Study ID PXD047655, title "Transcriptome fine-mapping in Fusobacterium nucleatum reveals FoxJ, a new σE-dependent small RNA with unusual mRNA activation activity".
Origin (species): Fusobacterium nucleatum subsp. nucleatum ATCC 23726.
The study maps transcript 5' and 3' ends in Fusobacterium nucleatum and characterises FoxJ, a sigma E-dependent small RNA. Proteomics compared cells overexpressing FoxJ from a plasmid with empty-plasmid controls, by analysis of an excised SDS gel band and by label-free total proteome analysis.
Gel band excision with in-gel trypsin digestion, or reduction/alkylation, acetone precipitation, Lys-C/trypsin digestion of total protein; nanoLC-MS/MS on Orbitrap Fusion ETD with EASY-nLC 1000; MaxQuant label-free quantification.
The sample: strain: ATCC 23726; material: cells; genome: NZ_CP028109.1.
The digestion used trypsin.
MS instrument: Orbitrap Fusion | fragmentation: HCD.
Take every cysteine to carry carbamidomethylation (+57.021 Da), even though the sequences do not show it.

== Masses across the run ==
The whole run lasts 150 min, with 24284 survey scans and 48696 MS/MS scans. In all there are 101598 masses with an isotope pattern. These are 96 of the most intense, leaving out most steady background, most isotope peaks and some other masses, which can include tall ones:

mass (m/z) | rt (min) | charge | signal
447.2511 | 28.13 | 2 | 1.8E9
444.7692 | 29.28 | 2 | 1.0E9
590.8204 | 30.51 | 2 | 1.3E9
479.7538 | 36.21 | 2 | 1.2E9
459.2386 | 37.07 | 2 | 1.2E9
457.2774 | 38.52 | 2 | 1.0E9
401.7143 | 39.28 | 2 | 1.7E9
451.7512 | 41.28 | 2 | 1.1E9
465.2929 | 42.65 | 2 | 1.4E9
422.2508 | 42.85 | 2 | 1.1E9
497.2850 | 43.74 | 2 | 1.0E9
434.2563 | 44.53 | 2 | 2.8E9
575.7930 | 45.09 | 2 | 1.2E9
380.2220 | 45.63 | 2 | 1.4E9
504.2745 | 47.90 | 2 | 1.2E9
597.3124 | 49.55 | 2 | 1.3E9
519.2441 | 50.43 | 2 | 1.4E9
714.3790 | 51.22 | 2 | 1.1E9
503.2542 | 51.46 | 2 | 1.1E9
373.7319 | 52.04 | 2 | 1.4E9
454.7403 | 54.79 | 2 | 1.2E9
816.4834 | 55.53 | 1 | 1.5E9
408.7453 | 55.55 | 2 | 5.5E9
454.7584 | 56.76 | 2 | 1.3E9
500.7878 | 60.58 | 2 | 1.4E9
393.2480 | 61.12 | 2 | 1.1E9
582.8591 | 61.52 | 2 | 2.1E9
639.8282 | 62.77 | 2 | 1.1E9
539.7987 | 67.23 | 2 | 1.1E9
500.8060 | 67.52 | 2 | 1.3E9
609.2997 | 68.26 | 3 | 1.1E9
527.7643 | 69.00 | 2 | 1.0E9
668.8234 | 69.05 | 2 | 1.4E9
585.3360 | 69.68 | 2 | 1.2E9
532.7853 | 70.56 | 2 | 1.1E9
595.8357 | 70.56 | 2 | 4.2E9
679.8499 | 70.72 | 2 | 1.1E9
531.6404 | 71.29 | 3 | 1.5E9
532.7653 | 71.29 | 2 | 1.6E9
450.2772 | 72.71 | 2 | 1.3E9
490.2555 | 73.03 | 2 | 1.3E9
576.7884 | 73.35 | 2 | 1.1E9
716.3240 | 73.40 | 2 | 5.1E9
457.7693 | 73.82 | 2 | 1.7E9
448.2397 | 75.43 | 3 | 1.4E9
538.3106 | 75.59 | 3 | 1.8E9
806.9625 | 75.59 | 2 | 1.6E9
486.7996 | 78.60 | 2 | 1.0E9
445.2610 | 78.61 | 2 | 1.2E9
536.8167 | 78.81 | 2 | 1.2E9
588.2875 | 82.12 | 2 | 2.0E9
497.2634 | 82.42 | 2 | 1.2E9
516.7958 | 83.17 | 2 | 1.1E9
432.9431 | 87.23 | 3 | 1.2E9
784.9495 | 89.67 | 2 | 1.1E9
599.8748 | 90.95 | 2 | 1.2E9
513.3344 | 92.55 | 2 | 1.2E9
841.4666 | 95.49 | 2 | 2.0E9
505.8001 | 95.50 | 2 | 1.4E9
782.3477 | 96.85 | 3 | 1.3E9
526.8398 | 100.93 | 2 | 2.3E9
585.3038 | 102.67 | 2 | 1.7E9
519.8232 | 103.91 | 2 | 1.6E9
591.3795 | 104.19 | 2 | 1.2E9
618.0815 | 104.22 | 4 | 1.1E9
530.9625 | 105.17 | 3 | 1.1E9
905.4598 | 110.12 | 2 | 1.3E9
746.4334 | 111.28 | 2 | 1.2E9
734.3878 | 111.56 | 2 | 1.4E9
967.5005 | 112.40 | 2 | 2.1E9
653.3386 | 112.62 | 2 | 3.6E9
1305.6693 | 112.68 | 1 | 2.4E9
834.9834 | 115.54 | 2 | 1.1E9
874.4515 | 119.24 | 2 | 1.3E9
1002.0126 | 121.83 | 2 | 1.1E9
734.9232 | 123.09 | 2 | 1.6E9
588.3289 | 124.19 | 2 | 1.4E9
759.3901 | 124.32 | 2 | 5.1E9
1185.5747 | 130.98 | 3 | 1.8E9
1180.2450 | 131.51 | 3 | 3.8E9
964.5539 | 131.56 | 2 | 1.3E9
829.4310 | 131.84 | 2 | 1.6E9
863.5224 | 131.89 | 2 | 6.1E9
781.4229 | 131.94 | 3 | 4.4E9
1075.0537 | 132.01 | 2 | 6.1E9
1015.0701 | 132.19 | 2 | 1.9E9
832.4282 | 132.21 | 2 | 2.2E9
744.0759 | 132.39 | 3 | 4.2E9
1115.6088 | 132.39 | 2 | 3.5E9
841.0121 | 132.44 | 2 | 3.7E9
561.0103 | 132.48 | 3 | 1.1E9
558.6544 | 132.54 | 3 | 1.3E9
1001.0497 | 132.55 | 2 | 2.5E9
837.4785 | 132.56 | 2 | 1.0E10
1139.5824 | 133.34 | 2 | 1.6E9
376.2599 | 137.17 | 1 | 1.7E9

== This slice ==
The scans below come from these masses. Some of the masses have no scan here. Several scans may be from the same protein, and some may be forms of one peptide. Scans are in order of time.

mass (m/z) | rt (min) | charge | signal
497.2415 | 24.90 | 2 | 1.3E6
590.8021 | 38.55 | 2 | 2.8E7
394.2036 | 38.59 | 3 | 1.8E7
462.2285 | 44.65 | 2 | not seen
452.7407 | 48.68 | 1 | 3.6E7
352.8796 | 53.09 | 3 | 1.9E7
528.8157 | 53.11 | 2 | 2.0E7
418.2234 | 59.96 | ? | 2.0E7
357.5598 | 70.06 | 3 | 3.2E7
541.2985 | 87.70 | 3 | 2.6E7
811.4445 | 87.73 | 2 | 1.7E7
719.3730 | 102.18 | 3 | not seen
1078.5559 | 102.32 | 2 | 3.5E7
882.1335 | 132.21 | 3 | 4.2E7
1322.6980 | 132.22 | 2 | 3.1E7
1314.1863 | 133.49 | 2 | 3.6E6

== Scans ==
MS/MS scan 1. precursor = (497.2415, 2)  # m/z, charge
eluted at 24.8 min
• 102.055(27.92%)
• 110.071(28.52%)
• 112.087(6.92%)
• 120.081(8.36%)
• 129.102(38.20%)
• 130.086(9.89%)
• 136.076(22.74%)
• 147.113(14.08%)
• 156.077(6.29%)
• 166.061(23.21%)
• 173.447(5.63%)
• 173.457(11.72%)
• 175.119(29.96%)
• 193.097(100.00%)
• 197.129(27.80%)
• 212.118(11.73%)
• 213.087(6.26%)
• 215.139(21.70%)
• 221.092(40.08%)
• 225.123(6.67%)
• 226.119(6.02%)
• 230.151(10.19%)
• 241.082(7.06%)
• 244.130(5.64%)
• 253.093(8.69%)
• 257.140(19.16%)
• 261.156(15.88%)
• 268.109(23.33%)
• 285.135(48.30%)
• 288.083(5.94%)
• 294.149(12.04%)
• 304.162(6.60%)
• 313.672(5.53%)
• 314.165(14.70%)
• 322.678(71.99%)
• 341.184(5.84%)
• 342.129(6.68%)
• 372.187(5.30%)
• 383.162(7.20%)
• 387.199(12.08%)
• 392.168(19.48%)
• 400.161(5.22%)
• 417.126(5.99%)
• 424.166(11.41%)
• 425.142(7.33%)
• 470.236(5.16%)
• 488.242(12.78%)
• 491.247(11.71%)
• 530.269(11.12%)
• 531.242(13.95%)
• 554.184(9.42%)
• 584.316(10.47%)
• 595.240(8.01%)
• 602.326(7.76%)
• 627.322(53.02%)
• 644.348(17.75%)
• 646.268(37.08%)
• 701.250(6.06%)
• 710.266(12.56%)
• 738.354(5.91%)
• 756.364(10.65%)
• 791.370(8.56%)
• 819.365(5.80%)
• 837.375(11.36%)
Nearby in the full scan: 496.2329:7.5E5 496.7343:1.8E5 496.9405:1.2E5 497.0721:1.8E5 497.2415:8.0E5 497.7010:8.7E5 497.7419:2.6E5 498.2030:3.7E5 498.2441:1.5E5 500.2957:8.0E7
Likeliest peptide: GYEPSRER, probability 35%
Source protein: TRAP transporter, DctM subunit (HMPREF0397_0436, D5RB51), if the peptide is right
Assigned peaks:
102.06	E immonium
112.09	R-NH3 immonium
136.08	Y immonium
175.12	y1
193.10	a2
221.09	b2
304.16	y2
313.67	y5-H2O++
314.17	y5-NH3++
322.68	y5++
387.20	y6++
470.24	internal EPSR
530.27	y4-NH3
627.32	y5-NH3
644.35	y5
756.36	y6-NH3
791.37	a7
819.37	b7

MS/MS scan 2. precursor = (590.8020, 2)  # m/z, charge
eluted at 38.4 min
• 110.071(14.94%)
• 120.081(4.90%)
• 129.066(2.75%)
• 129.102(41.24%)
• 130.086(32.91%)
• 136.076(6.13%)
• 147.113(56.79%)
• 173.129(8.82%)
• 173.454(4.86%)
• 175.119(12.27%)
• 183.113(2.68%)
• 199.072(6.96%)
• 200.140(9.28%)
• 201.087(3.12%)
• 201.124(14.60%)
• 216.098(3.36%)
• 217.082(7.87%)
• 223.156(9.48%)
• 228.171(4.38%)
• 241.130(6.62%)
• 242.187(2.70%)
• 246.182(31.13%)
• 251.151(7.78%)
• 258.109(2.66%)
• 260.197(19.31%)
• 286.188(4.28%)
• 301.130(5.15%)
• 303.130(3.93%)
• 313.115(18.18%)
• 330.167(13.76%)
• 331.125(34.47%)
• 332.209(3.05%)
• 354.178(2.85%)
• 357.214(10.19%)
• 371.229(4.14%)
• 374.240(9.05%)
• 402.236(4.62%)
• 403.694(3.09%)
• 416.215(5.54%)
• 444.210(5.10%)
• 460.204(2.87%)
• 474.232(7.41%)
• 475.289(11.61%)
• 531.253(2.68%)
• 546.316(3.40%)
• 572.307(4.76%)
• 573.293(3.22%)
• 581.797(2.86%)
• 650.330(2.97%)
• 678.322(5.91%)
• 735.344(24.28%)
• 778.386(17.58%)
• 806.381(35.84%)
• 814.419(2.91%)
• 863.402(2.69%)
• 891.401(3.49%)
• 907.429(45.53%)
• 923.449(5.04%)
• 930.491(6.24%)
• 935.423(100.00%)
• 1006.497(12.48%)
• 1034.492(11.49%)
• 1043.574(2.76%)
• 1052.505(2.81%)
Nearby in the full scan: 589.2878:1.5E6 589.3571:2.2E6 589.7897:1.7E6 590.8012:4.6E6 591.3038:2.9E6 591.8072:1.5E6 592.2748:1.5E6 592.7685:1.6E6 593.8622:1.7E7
Likeliest peptide: TRSEGFGAEVK, probability 99%
Source protein: Glutamyl-tRNA(Gln) amidotransferase subunit A (gatA, Q8R679)
Assigned peaks:
120.08	F immonium
129.07	internal GA
129.10	y1-H2O
130.09	y1-NH3
147.11	y1
199.07	internal SE-H2O
201.09	internal AE
217.08	internal SE
228.17	y2-H2O
241.13	b2-NH3
246.18	y2
258.11	internal GAE
357.21	y3-H2O
403.69	b8++
474.23	b4
531.25	b5
581.80	prec-H2O++
650.33	a6
678.32	b6
735.34	b7
778.39	a8
806.38	b8
907.43	a9
923.45	y9
935.42	b9
1006.50	a10
1034.49	b10

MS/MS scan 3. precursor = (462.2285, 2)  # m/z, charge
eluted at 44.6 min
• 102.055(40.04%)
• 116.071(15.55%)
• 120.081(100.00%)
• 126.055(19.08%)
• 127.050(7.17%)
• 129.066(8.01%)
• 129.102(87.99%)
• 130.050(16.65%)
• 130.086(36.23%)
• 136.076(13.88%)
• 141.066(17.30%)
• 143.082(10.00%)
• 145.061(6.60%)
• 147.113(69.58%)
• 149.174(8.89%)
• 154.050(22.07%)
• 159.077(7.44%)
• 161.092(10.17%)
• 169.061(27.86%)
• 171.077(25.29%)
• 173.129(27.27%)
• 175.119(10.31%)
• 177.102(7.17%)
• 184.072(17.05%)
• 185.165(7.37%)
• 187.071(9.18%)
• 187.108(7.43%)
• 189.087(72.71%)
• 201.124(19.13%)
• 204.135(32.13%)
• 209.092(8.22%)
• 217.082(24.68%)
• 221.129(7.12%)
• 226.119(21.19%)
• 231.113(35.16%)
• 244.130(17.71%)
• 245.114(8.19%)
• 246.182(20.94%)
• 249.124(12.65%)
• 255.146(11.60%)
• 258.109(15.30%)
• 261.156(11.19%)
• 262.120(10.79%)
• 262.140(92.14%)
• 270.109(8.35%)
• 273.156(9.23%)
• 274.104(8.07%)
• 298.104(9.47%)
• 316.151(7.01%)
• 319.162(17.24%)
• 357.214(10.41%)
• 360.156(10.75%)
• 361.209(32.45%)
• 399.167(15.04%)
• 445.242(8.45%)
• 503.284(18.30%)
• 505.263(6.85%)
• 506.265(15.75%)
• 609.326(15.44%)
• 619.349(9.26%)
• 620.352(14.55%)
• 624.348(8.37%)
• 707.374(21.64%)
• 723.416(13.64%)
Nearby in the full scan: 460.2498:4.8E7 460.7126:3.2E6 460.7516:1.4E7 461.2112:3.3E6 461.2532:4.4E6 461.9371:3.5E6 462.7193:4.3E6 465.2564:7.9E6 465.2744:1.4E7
Against scan 2, the neutral mass is about 257.15 Da lighter. Shared peaks include scan 2's y1 and y2. Shifted by that mass: scan 2's b4 to 217.08 (b2 here), b5 to 274.10 (b3 here).
Likeliest peptide: SEGFGAEVK, probability 99%
Source protein: Glutamyl-tRNA(Gln) amidotransferase subunit A (gatA, Q8R679)
Assigned peaks:
102.06	E immonium
120.08	F immonium
129.10	y1-H2O
130.09	y1-NH3
147.11	y1
189.09	a2
217.08	b2
246.18	y2
258.11	internal GAE
262.12	internal GFG
274.10	b3
357.21	y3-H2O
503.28	y5
707.37	y7

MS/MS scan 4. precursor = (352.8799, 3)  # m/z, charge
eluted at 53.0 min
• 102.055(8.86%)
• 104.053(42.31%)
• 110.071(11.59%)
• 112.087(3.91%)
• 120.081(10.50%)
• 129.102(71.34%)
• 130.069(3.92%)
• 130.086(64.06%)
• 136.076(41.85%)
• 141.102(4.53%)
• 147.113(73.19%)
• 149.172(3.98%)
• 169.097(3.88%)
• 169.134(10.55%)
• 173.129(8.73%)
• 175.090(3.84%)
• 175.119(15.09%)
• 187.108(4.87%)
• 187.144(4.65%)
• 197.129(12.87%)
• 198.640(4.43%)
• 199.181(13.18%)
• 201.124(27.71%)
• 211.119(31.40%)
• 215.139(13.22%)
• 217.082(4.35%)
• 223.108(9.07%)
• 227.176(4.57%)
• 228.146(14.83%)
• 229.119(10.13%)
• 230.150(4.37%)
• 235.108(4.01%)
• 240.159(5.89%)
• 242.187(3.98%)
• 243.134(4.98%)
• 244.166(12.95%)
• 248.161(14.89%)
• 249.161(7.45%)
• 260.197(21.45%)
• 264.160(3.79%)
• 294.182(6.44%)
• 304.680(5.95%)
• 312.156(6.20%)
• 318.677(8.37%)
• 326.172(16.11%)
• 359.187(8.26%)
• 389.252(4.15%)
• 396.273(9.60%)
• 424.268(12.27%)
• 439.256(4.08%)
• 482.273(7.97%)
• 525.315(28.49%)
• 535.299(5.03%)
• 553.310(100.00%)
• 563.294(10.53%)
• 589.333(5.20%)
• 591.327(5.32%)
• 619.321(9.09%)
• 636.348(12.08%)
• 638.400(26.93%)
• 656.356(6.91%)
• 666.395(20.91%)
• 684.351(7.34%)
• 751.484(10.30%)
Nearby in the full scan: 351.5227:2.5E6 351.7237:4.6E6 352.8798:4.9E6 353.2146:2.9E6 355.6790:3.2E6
Likeliest peptide: MARPVEIIK, probability 45% / MARPVEILK, probability 45%
Source protein: TRAP transporter, DctM subunit (HMPREF0397_0436, D5RB51)
Assigned peaks, taking the likeliest candidate:
102.06	E immonium
104.05	M immonium
112.09	R-NH3 immonium
129.10	y1-H2O
130.09	y1-NH3
147.11	y1
175.09	a2
187.14	y3++
242.19	y2-H2O
260.20	y2
326.17	internal PVE
359.19	b3
424.27	internal ARPV
439.26	internal PVEI
482.27	internal RPVE
656.36	a6
684.35	b6

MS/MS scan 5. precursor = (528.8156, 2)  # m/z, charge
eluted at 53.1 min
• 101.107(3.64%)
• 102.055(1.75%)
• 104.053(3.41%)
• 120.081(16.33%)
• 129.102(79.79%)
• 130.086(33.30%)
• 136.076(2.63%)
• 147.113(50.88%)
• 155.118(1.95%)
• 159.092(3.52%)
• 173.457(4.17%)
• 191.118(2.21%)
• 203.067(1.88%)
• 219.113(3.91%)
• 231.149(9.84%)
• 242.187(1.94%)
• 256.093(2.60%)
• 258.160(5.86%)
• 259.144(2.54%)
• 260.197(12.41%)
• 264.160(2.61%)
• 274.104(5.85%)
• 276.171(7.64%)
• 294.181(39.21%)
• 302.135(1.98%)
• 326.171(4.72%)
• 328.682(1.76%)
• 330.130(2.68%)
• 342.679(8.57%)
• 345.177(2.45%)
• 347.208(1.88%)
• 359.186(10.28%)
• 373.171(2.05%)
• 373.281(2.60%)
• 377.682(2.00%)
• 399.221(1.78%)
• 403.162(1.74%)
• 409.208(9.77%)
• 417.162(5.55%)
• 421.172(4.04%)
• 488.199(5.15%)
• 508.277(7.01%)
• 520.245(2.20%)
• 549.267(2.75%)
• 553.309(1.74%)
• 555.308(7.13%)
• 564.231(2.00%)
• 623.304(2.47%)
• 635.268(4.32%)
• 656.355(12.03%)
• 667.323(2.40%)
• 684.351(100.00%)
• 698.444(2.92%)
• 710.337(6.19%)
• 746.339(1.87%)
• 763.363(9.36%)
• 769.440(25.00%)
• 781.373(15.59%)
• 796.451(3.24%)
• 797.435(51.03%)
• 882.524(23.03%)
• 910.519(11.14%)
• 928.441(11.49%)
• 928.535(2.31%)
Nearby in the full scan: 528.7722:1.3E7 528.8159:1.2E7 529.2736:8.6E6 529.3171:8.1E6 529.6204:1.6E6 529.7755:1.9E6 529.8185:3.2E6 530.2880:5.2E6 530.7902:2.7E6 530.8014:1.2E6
Likeliest peptide: MARPVEIIK, probability 50% / MARPVEILK, probability 50%
Source protein: TRAP transporter, DctM subunit (HMPREF0397_0436, D5RB51)
Assigned peaks, taking the likeliest candidate:
101.11	K immonium
102.06	E immonium
104.05	M immonium
129.10	y1-H2O
130.09	y1-NH3
147.11	y1
242.19	y2-H2O
260.20	y2
326.17	internal PVE
342.68	b6++
359.19	b3
373.28	y3
399.22	b7++
555.31	b5
656.36	a6
667.32	b6-NH3
684.35	b6
698.44	y6
769.44	a7
797.44	b7
882.52	a8
910.52	b8
Probably mixed in: KFASDVDFK, charge 2, m/z 528.77; its peaks: b2 276.17, y2 294.18, b3 347.21, y3 409.21, y4 508.28, b5 549.27, y5 623.30, y6 710.34, b7 763.36, y7 781.37, y8 928.44

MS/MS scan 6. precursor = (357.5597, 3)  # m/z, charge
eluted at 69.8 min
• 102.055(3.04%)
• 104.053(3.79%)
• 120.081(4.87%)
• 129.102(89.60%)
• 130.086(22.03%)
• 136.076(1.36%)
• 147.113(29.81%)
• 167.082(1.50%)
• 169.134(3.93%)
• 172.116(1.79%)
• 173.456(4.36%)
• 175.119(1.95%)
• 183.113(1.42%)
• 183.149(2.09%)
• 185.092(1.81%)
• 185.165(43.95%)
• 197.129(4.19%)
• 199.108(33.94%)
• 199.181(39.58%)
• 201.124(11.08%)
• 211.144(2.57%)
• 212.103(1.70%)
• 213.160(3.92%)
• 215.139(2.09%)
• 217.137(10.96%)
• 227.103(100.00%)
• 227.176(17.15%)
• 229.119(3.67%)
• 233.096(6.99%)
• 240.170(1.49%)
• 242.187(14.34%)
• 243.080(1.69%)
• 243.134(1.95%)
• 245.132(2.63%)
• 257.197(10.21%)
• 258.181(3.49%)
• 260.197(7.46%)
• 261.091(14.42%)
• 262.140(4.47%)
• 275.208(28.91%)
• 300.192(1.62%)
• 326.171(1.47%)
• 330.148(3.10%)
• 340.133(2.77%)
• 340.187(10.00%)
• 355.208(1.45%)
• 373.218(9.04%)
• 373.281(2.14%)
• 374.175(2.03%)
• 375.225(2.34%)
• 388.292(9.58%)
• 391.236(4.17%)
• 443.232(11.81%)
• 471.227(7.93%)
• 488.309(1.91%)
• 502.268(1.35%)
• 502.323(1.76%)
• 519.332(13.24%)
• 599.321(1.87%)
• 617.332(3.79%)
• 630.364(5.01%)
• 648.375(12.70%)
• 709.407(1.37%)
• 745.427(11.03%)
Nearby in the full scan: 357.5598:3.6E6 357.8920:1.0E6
Likeliest peptide: ILVPEMIKK, probability 99%
Source protein: TRAP transporter, DctM subunit (HMPREF0397_0436, D5RB51)
Assigned peaks:
102.06	E immonium
104.05	M immonium
129.10	y1-H2O
130.09	y1-NH3
147.11	y1
199.18	a2
227.18	b2
257.20	y2-H2O
258.18	y2-NH3
275.21	y2
326.17	internal VPE
373.22	y6++
374.18	internal EMI
388.29	y3
471.23	internal PEMI
502.27	internal EMIK
519.33	y4
599.32	internal PEMIK
630.36	y5-H2O
648.38	y5
745.43	y6

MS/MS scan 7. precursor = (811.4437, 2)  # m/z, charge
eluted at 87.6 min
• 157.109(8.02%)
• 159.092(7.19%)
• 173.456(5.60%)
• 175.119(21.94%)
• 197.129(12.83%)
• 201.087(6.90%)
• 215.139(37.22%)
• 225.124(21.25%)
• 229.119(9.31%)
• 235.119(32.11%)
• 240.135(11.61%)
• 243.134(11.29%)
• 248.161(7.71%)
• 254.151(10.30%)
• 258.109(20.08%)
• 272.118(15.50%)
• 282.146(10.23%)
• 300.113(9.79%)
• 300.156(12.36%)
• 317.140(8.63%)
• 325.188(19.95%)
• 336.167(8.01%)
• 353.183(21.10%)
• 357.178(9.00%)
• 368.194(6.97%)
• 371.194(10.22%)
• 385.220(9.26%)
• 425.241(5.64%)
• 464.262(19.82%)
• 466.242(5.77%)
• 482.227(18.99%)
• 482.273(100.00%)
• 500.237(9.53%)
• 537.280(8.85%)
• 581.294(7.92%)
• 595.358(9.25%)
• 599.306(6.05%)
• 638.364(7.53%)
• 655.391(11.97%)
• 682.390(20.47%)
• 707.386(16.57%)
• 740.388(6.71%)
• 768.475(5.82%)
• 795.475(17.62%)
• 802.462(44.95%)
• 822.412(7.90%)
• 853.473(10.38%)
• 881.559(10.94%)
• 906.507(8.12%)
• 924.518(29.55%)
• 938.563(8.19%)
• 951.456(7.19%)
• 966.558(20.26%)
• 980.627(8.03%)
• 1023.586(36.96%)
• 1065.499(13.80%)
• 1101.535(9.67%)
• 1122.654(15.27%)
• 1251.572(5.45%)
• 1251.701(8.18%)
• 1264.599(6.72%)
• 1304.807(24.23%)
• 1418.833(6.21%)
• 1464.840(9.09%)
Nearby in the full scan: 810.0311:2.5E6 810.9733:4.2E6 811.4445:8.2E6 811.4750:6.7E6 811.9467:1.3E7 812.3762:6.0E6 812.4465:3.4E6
Likeliest peptide: ELGAEVVEISLPHTK, probability 99%
Source protein: Glutamyl-tRNA(Gln) amidotransferase subunit A (gatA, Q8R679)
Assigned peaks:
201.09	internal AE
215.14	a2
225.12	b2-H2O
229.12	internal EV
235.12	internal PH
243.13	b2
248.16	y2
258.11	internal GAE
282.15	b3-H2O
300.16	b3
336.17	internal PHT
353.18	b4-H2O
357.18	internal GAEV
368.19	y3-NH3
371.19	b4
385.22	y3
464.26	y4-H2O
482.23	b5-H2O
482.27	y4
500.24	b5
581.29	b6-H2O
595.36	y5
599.31	b6
682.39	y6
795.48	y7
906.51	y8-H2O
924.52	y8
1023.59	y9
1122.65	y10
1251.70	y11
Probably mixed in: RCPNLVLLPAAQIR, charge 2, m/z 810.97; its peaks: y1 175.12, b2 317.14, y6 655.39, b6 740.39, y7 768.48, b7 853.47, y8 881.56, b8 966.56, y9 980.63, y12 1304.81, y13 1464.84

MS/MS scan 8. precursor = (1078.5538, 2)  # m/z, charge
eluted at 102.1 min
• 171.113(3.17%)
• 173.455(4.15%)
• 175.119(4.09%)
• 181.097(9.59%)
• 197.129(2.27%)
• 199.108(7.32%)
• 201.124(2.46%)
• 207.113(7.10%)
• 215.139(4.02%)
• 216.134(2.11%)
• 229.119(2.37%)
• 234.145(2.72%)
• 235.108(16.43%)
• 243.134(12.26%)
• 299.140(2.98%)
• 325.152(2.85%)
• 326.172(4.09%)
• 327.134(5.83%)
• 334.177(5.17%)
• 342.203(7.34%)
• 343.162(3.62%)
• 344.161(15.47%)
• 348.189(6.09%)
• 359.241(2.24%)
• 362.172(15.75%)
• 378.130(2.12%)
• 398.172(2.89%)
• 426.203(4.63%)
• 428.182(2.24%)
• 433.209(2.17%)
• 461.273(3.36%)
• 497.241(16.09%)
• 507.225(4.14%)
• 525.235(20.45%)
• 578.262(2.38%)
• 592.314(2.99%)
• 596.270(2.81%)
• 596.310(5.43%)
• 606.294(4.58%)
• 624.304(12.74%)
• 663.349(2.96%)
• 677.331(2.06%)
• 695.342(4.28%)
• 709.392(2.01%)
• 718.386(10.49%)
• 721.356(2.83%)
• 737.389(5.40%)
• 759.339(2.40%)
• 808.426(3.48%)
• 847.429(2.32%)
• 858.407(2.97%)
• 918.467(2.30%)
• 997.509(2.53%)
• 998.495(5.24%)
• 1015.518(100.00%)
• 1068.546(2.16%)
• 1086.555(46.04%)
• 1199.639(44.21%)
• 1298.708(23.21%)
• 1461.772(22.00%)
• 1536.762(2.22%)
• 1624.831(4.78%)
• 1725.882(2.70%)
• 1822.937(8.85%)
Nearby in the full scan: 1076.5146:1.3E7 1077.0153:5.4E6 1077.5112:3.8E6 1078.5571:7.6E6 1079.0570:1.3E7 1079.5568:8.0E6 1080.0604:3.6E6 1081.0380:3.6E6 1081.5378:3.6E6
Likeliest peptide: YAVPTYYVLAPAEASSNLAR, probability 99%
Source protein: Glutamyl-tRNA(Gln) amidotransferase subunit A (gatA, Q8R679)
Assigned peaks:
171.11	internal AV
175.12	y1
181.10	internal PT-H2O
197.13	internal VP
199.11	internal PT
207.11	a2
235.11	b2
299.14	internal YY-CO
327.13	internal YY
334.18	b3
344.16	internal PTY-H2O
359.24	y3
362.17	internal PTY
426.20	internal YYV
428.18	internal TYY
525.24	internal PTYY
624.30	internal PTYYV
677.33	b6-H2O
695.34	b6
718.39	y7
737.39	internal PTYYVL
847.43	y8
858.41	b7
918.47	y9
997.51	y10-H2O
998.50	y10-NH3
1015.52	y10
1068.55	y11-H2O
1086.56	y11
1199.64	y12
1298.71	y13
1461.77	y14
1624.83	y15
1725.88	y16
1822.94	y17

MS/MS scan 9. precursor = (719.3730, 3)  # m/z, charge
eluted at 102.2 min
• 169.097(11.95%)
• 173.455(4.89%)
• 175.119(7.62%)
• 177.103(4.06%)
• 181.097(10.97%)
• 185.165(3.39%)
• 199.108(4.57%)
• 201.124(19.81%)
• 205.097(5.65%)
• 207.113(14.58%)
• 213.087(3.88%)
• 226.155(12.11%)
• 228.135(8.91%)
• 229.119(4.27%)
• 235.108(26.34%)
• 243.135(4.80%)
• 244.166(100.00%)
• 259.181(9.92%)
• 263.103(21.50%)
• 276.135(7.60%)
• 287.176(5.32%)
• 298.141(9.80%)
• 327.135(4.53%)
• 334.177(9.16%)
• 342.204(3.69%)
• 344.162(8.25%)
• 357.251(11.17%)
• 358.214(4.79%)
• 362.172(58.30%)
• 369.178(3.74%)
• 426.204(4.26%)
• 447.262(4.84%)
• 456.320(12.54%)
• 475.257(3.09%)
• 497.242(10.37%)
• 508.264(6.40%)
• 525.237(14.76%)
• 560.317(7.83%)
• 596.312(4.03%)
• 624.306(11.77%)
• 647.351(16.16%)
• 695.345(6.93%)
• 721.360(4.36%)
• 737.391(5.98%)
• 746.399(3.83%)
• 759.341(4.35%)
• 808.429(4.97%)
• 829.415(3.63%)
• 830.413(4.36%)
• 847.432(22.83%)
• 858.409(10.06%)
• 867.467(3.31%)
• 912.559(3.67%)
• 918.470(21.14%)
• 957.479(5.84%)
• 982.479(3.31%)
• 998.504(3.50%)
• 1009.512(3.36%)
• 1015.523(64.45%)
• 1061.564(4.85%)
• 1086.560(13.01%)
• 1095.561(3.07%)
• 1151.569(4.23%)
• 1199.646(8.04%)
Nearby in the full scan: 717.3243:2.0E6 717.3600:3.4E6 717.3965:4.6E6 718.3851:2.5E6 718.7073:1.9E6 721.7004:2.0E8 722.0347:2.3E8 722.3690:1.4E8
The same neutral mass as scan 8, in a different charge state and at about the same time. Shared peaks include that scan's b6, b7, y1, y8, y9, y10, y11 and y12.
Likeliest peptide: YAVPTYYVLAPAEASSNLAR, probability 99%
Source protein: Glutamyl-tRNA(Gln) amidotransferase subunit A (gatA, Q8R679)
Assigned peaks:
175.12	y1
207.11	a2
235.11	b2
298.14	internal PAE
334.18	b3
344.16	internal PTY-H2O
362.17	internal PTY
369.18	internal APAE
426.20	internal YYV
447.26	internal YVLA
508.26	y10++
525.24	internal PTYY
560.32	y5
624.31	internal PTYYV
647.35	y6
695.35	b6
737.39	internal PTYYVL
829.42	y8-H2O
830.41	y8-NH3
847.43	y8
858.41	b7
918.47	y9
957.48	b8
998.50	y10-NH3
1015.52	y10
1086.56	y11
1199.65	y12

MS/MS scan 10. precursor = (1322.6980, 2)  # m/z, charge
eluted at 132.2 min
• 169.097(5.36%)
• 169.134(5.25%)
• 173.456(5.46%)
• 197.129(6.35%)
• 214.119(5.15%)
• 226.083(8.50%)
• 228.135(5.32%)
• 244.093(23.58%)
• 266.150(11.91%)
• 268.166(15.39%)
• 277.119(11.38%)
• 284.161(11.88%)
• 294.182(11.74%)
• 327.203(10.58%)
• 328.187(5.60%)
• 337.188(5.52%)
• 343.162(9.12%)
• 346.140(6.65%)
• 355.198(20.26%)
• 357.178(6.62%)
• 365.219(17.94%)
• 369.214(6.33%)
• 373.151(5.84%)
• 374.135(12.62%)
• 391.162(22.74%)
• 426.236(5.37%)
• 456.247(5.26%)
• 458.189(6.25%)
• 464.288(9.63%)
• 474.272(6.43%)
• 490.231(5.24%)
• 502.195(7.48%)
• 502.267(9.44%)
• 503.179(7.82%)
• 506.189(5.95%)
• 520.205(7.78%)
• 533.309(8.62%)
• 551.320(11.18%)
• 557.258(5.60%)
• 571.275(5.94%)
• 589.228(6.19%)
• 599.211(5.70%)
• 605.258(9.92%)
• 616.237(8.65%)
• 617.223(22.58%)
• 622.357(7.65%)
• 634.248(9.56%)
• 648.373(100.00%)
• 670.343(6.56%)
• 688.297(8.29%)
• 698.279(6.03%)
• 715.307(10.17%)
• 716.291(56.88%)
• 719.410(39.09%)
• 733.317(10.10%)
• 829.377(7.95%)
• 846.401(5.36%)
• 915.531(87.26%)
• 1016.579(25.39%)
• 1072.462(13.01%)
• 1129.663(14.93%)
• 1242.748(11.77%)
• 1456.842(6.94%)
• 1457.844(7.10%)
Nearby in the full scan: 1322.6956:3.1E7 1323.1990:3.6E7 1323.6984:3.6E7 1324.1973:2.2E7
Likeliest peptide: QDFENVLNEVDVILTPVAPSVAFK, probability 99%
Source protein: Glutamyl-tRNA(Gln) amidotransferase subunit A (gatA, Q8R679)
Assigned peaks:
169.10	internal AP
169.13	internal PV-CO
197.13	internal PV
214.12	internal NV
226.08	b2-H2O
228.14	internal LN
244.09	b2
266.15	internal PSV-H2O
268.17	internal PVA
277.12	internal FE
284.16	internal PSV
294.18	y2
327.20	internal NVL
328.19	internal DVI
343.16	internal ENV
355.20	internal VAPS
357.18	internal LNE
365.22	y3
369.21	internal TPVA
373.15	b3-H2O
374.14	b3-NH3
391.16	b3
456.25	internal ENVL
458.19	internal NEVD
464.29	y4
490.23	internal FENV
502.20	b4-H2O
502.27	internal PSVAF
503.18	b4-NH3
506.19	internal DFEN
520.21	b4
533.31	y5-H2O
551.32	y5
616.24	b5-H2O
617.22	b5-NH3
634.25	b5
648.37	y6
715.31	b6-H2O
716.29	b6-NH3
719.41	y7
733.32	b6
829.38	b7-NH3
846.40	b7
915.53	y9
1016.58	y10
1072.46	b9-NH3
1129.66	y11
1242.75	y12
1456.84	y14
1457.84	y14 isotope

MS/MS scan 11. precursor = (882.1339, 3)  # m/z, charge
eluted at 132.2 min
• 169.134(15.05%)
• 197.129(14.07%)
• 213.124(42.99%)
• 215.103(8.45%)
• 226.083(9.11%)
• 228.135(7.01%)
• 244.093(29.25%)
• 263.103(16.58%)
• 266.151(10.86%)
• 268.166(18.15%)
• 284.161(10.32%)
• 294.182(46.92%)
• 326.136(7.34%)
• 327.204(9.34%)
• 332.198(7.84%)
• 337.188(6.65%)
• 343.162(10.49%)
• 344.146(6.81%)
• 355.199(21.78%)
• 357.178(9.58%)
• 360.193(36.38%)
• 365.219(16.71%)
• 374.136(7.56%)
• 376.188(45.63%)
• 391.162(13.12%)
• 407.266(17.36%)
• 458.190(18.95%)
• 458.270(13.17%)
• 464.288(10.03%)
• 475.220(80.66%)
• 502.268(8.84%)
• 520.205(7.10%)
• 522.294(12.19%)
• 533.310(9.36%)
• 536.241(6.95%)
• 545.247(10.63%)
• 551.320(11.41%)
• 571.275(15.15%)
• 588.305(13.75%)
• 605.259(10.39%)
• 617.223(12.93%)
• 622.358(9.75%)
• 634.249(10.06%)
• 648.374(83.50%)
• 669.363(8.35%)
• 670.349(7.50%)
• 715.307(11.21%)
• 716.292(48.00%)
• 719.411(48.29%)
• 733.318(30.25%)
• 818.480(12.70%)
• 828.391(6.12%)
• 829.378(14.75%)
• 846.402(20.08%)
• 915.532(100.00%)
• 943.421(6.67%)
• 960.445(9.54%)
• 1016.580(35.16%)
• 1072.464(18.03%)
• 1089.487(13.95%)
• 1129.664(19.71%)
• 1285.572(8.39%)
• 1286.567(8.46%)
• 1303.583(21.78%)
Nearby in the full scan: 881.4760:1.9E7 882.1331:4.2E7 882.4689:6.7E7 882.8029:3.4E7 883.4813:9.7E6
The same neutral mass as scan 10, at another charge and at about the same time. Recurring here: that scan's y3, y4, y5, y6, y7, y9, y10 and y11.
Likeliest peptide: QDFENVLNEVDVILTPVAPSVAFK, probability 99%
Source protein: Glutamyl-tRNA(Gln) amidotransferase subunit A (gatA, Q8R679)
Assigned peaks:
169.13	internal PV-CO
197.13	internal PV
215.10	internal VD
226.08	b2-H2O
228.14	internal LN
244.09	b2
263.10	internal DF
266.15	internal PSV-H2O
268.17	internal PVA
284.16	internal PSV
294.18	y2
326.14	internal EVD-H2O
327.20	internal NVL
343.16	internal ENV
344.15	internal EVD
355.20	internal VAPS
357.18	internal LNE
365.22	y3
374.14	b3-NH3
391.16	b3
458.19	internal NEVD
458.27	y9++
464.29	y4
502.27	internal PSVAF
520.21	b4
533.31	y5-H2O
551.32	y5
617.22	b5-NH3
634.25	b5
648.37	y6
715.31	b6-H2O
716.29	b6-NH3
719.41	y7
733.32	b6
818.48	y8
828.39	b7-H2O
829.38	b7-NH3
846.40	b7
915.53	y9
943.42	b8-NH3
960.45	b8
1016.58	y10
1072.46	b9-NH3
1089.49	b9
1129.66	y11
1285.57	b11-H2O
1286.57	b11-NH3
1303.58	b11

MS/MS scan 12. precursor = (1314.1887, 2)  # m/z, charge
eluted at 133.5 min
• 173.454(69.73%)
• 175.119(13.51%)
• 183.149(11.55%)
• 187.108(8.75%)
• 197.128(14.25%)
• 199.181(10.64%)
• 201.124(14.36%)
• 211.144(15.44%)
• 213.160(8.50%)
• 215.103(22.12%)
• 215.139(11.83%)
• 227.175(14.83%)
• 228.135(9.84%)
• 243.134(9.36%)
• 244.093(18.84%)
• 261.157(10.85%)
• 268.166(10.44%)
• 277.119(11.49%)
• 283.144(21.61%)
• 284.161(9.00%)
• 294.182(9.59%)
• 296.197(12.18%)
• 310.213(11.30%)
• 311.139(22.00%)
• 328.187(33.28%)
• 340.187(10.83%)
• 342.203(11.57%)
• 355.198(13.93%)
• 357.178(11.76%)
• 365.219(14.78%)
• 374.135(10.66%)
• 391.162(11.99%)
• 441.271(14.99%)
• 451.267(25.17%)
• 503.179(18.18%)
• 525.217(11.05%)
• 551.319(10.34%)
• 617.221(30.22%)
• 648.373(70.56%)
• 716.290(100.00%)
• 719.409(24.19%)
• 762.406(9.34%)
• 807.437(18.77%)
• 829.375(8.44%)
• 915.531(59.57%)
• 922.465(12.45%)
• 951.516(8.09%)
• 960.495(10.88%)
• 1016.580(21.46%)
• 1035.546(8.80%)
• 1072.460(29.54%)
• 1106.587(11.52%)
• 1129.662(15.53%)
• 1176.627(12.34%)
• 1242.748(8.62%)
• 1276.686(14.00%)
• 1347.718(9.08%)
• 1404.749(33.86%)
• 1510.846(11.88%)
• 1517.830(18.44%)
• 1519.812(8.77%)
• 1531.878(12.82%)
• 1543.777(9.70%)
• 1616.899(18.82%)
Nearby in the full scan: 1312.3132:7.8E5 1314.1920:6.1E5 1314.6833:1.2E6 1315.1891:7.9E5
Against scan 11, this peptide measures about 17.02 Da lighter. The peaks in common include that scan's y2, y3, y5, y6, y7, y9, y10 and y11. Moved by the same mass: scan 11's b3 to 374.14, b4 to 503.18, b5 to 617.22, b6 to 716.29, b7 to 829.38.
Likeliest peptide: (pyro)-QDFENVLNEVDVILTPVAPSVAFK, probability 99%
Source protein: Glutamyl-tRNA(Gln) amidotransferase subunit A (gatA, Q8R679)
Assigned peaks:
268.17	internal PVA
284.16	internal PSV
294.18	y2
328.19	internal DVI
355.20	internal VAPS
357.18	internal LNE
365.22	y3
374.14	b3
391.16	internal FEN
441.27	internal DVIL
503.18	b4
551.32	y5
617.22	b5
648.37	y6
716.29	b6
719.41	y7
829.38	b7
915.53	y9
1016.58	y10
1072.46	b9
1129.66	y11
1242.75	y12

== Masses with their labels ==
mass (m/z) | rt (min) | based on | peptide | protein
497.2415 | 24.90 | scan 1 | GYEPSRER (only a guess) | TRAP transporter, DctM subunit (D5RB51), if the peptide is right
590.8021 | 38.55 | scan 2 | TRSEGFGAEVK | gatA
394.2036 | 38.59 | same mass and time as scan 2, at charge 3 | TRSEGFGAEVK | gatA
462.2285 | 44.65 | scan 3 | SEGFGAEVK | gatA
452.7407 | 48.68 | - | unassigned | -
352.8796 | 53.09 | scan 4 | MARPVEIIK (I or L uncertain) | TRAP transporter, DctM subunit (D5RB51)
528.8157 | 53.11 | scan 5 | MARPVEIIK (I or L uncertain) | TRAP transporter, DctM subunit (D5RB51)
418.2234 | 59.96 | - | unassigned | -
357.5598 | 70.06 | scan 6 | ILVPEMIKK | TRAP transporter, DctM subunit (D5RB51)
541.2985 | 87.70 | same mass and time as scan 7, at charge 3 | ELGAEVVEISLPHTK | gatA
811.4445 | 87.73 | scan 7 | ELGAEVVEISLPHTK | gatA
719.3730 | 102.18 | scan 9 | YAVPTYYVLAPAEASSNLAR | gatA
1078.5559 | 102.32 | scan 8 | YAVPTYYVLAPAEASSNLAR | gatA
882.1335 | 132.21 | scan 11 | QDFENVLNEVDVILTPVAPSVAFK | gatA
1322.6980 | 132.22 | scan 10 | QDFENVLNEVDVILTPVAPSVAFK | gatA
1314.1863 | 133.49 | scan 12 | (pyro)-QDFENVLNEVDVILTPVAPSVAFK | gatA

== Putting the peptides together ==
- Scans 2, 3, 7, 8, 9, 10, 11 and 12: 5 peptides of Glutamyl-tRNA(Gln) amidotransferase subunit A (gatA, Q8R679). These scans cover residues 292-326, 349-359 and 390-413 of its 487 residues.
- Scans 4, 5 and 6: 2 peptides of TRAP transporter, DctM subunit (HMPREF0397_0436, D5RB51). These scans cover residues 122-130 and 206-214 of its 428 residues. Scan 1 may belong here too.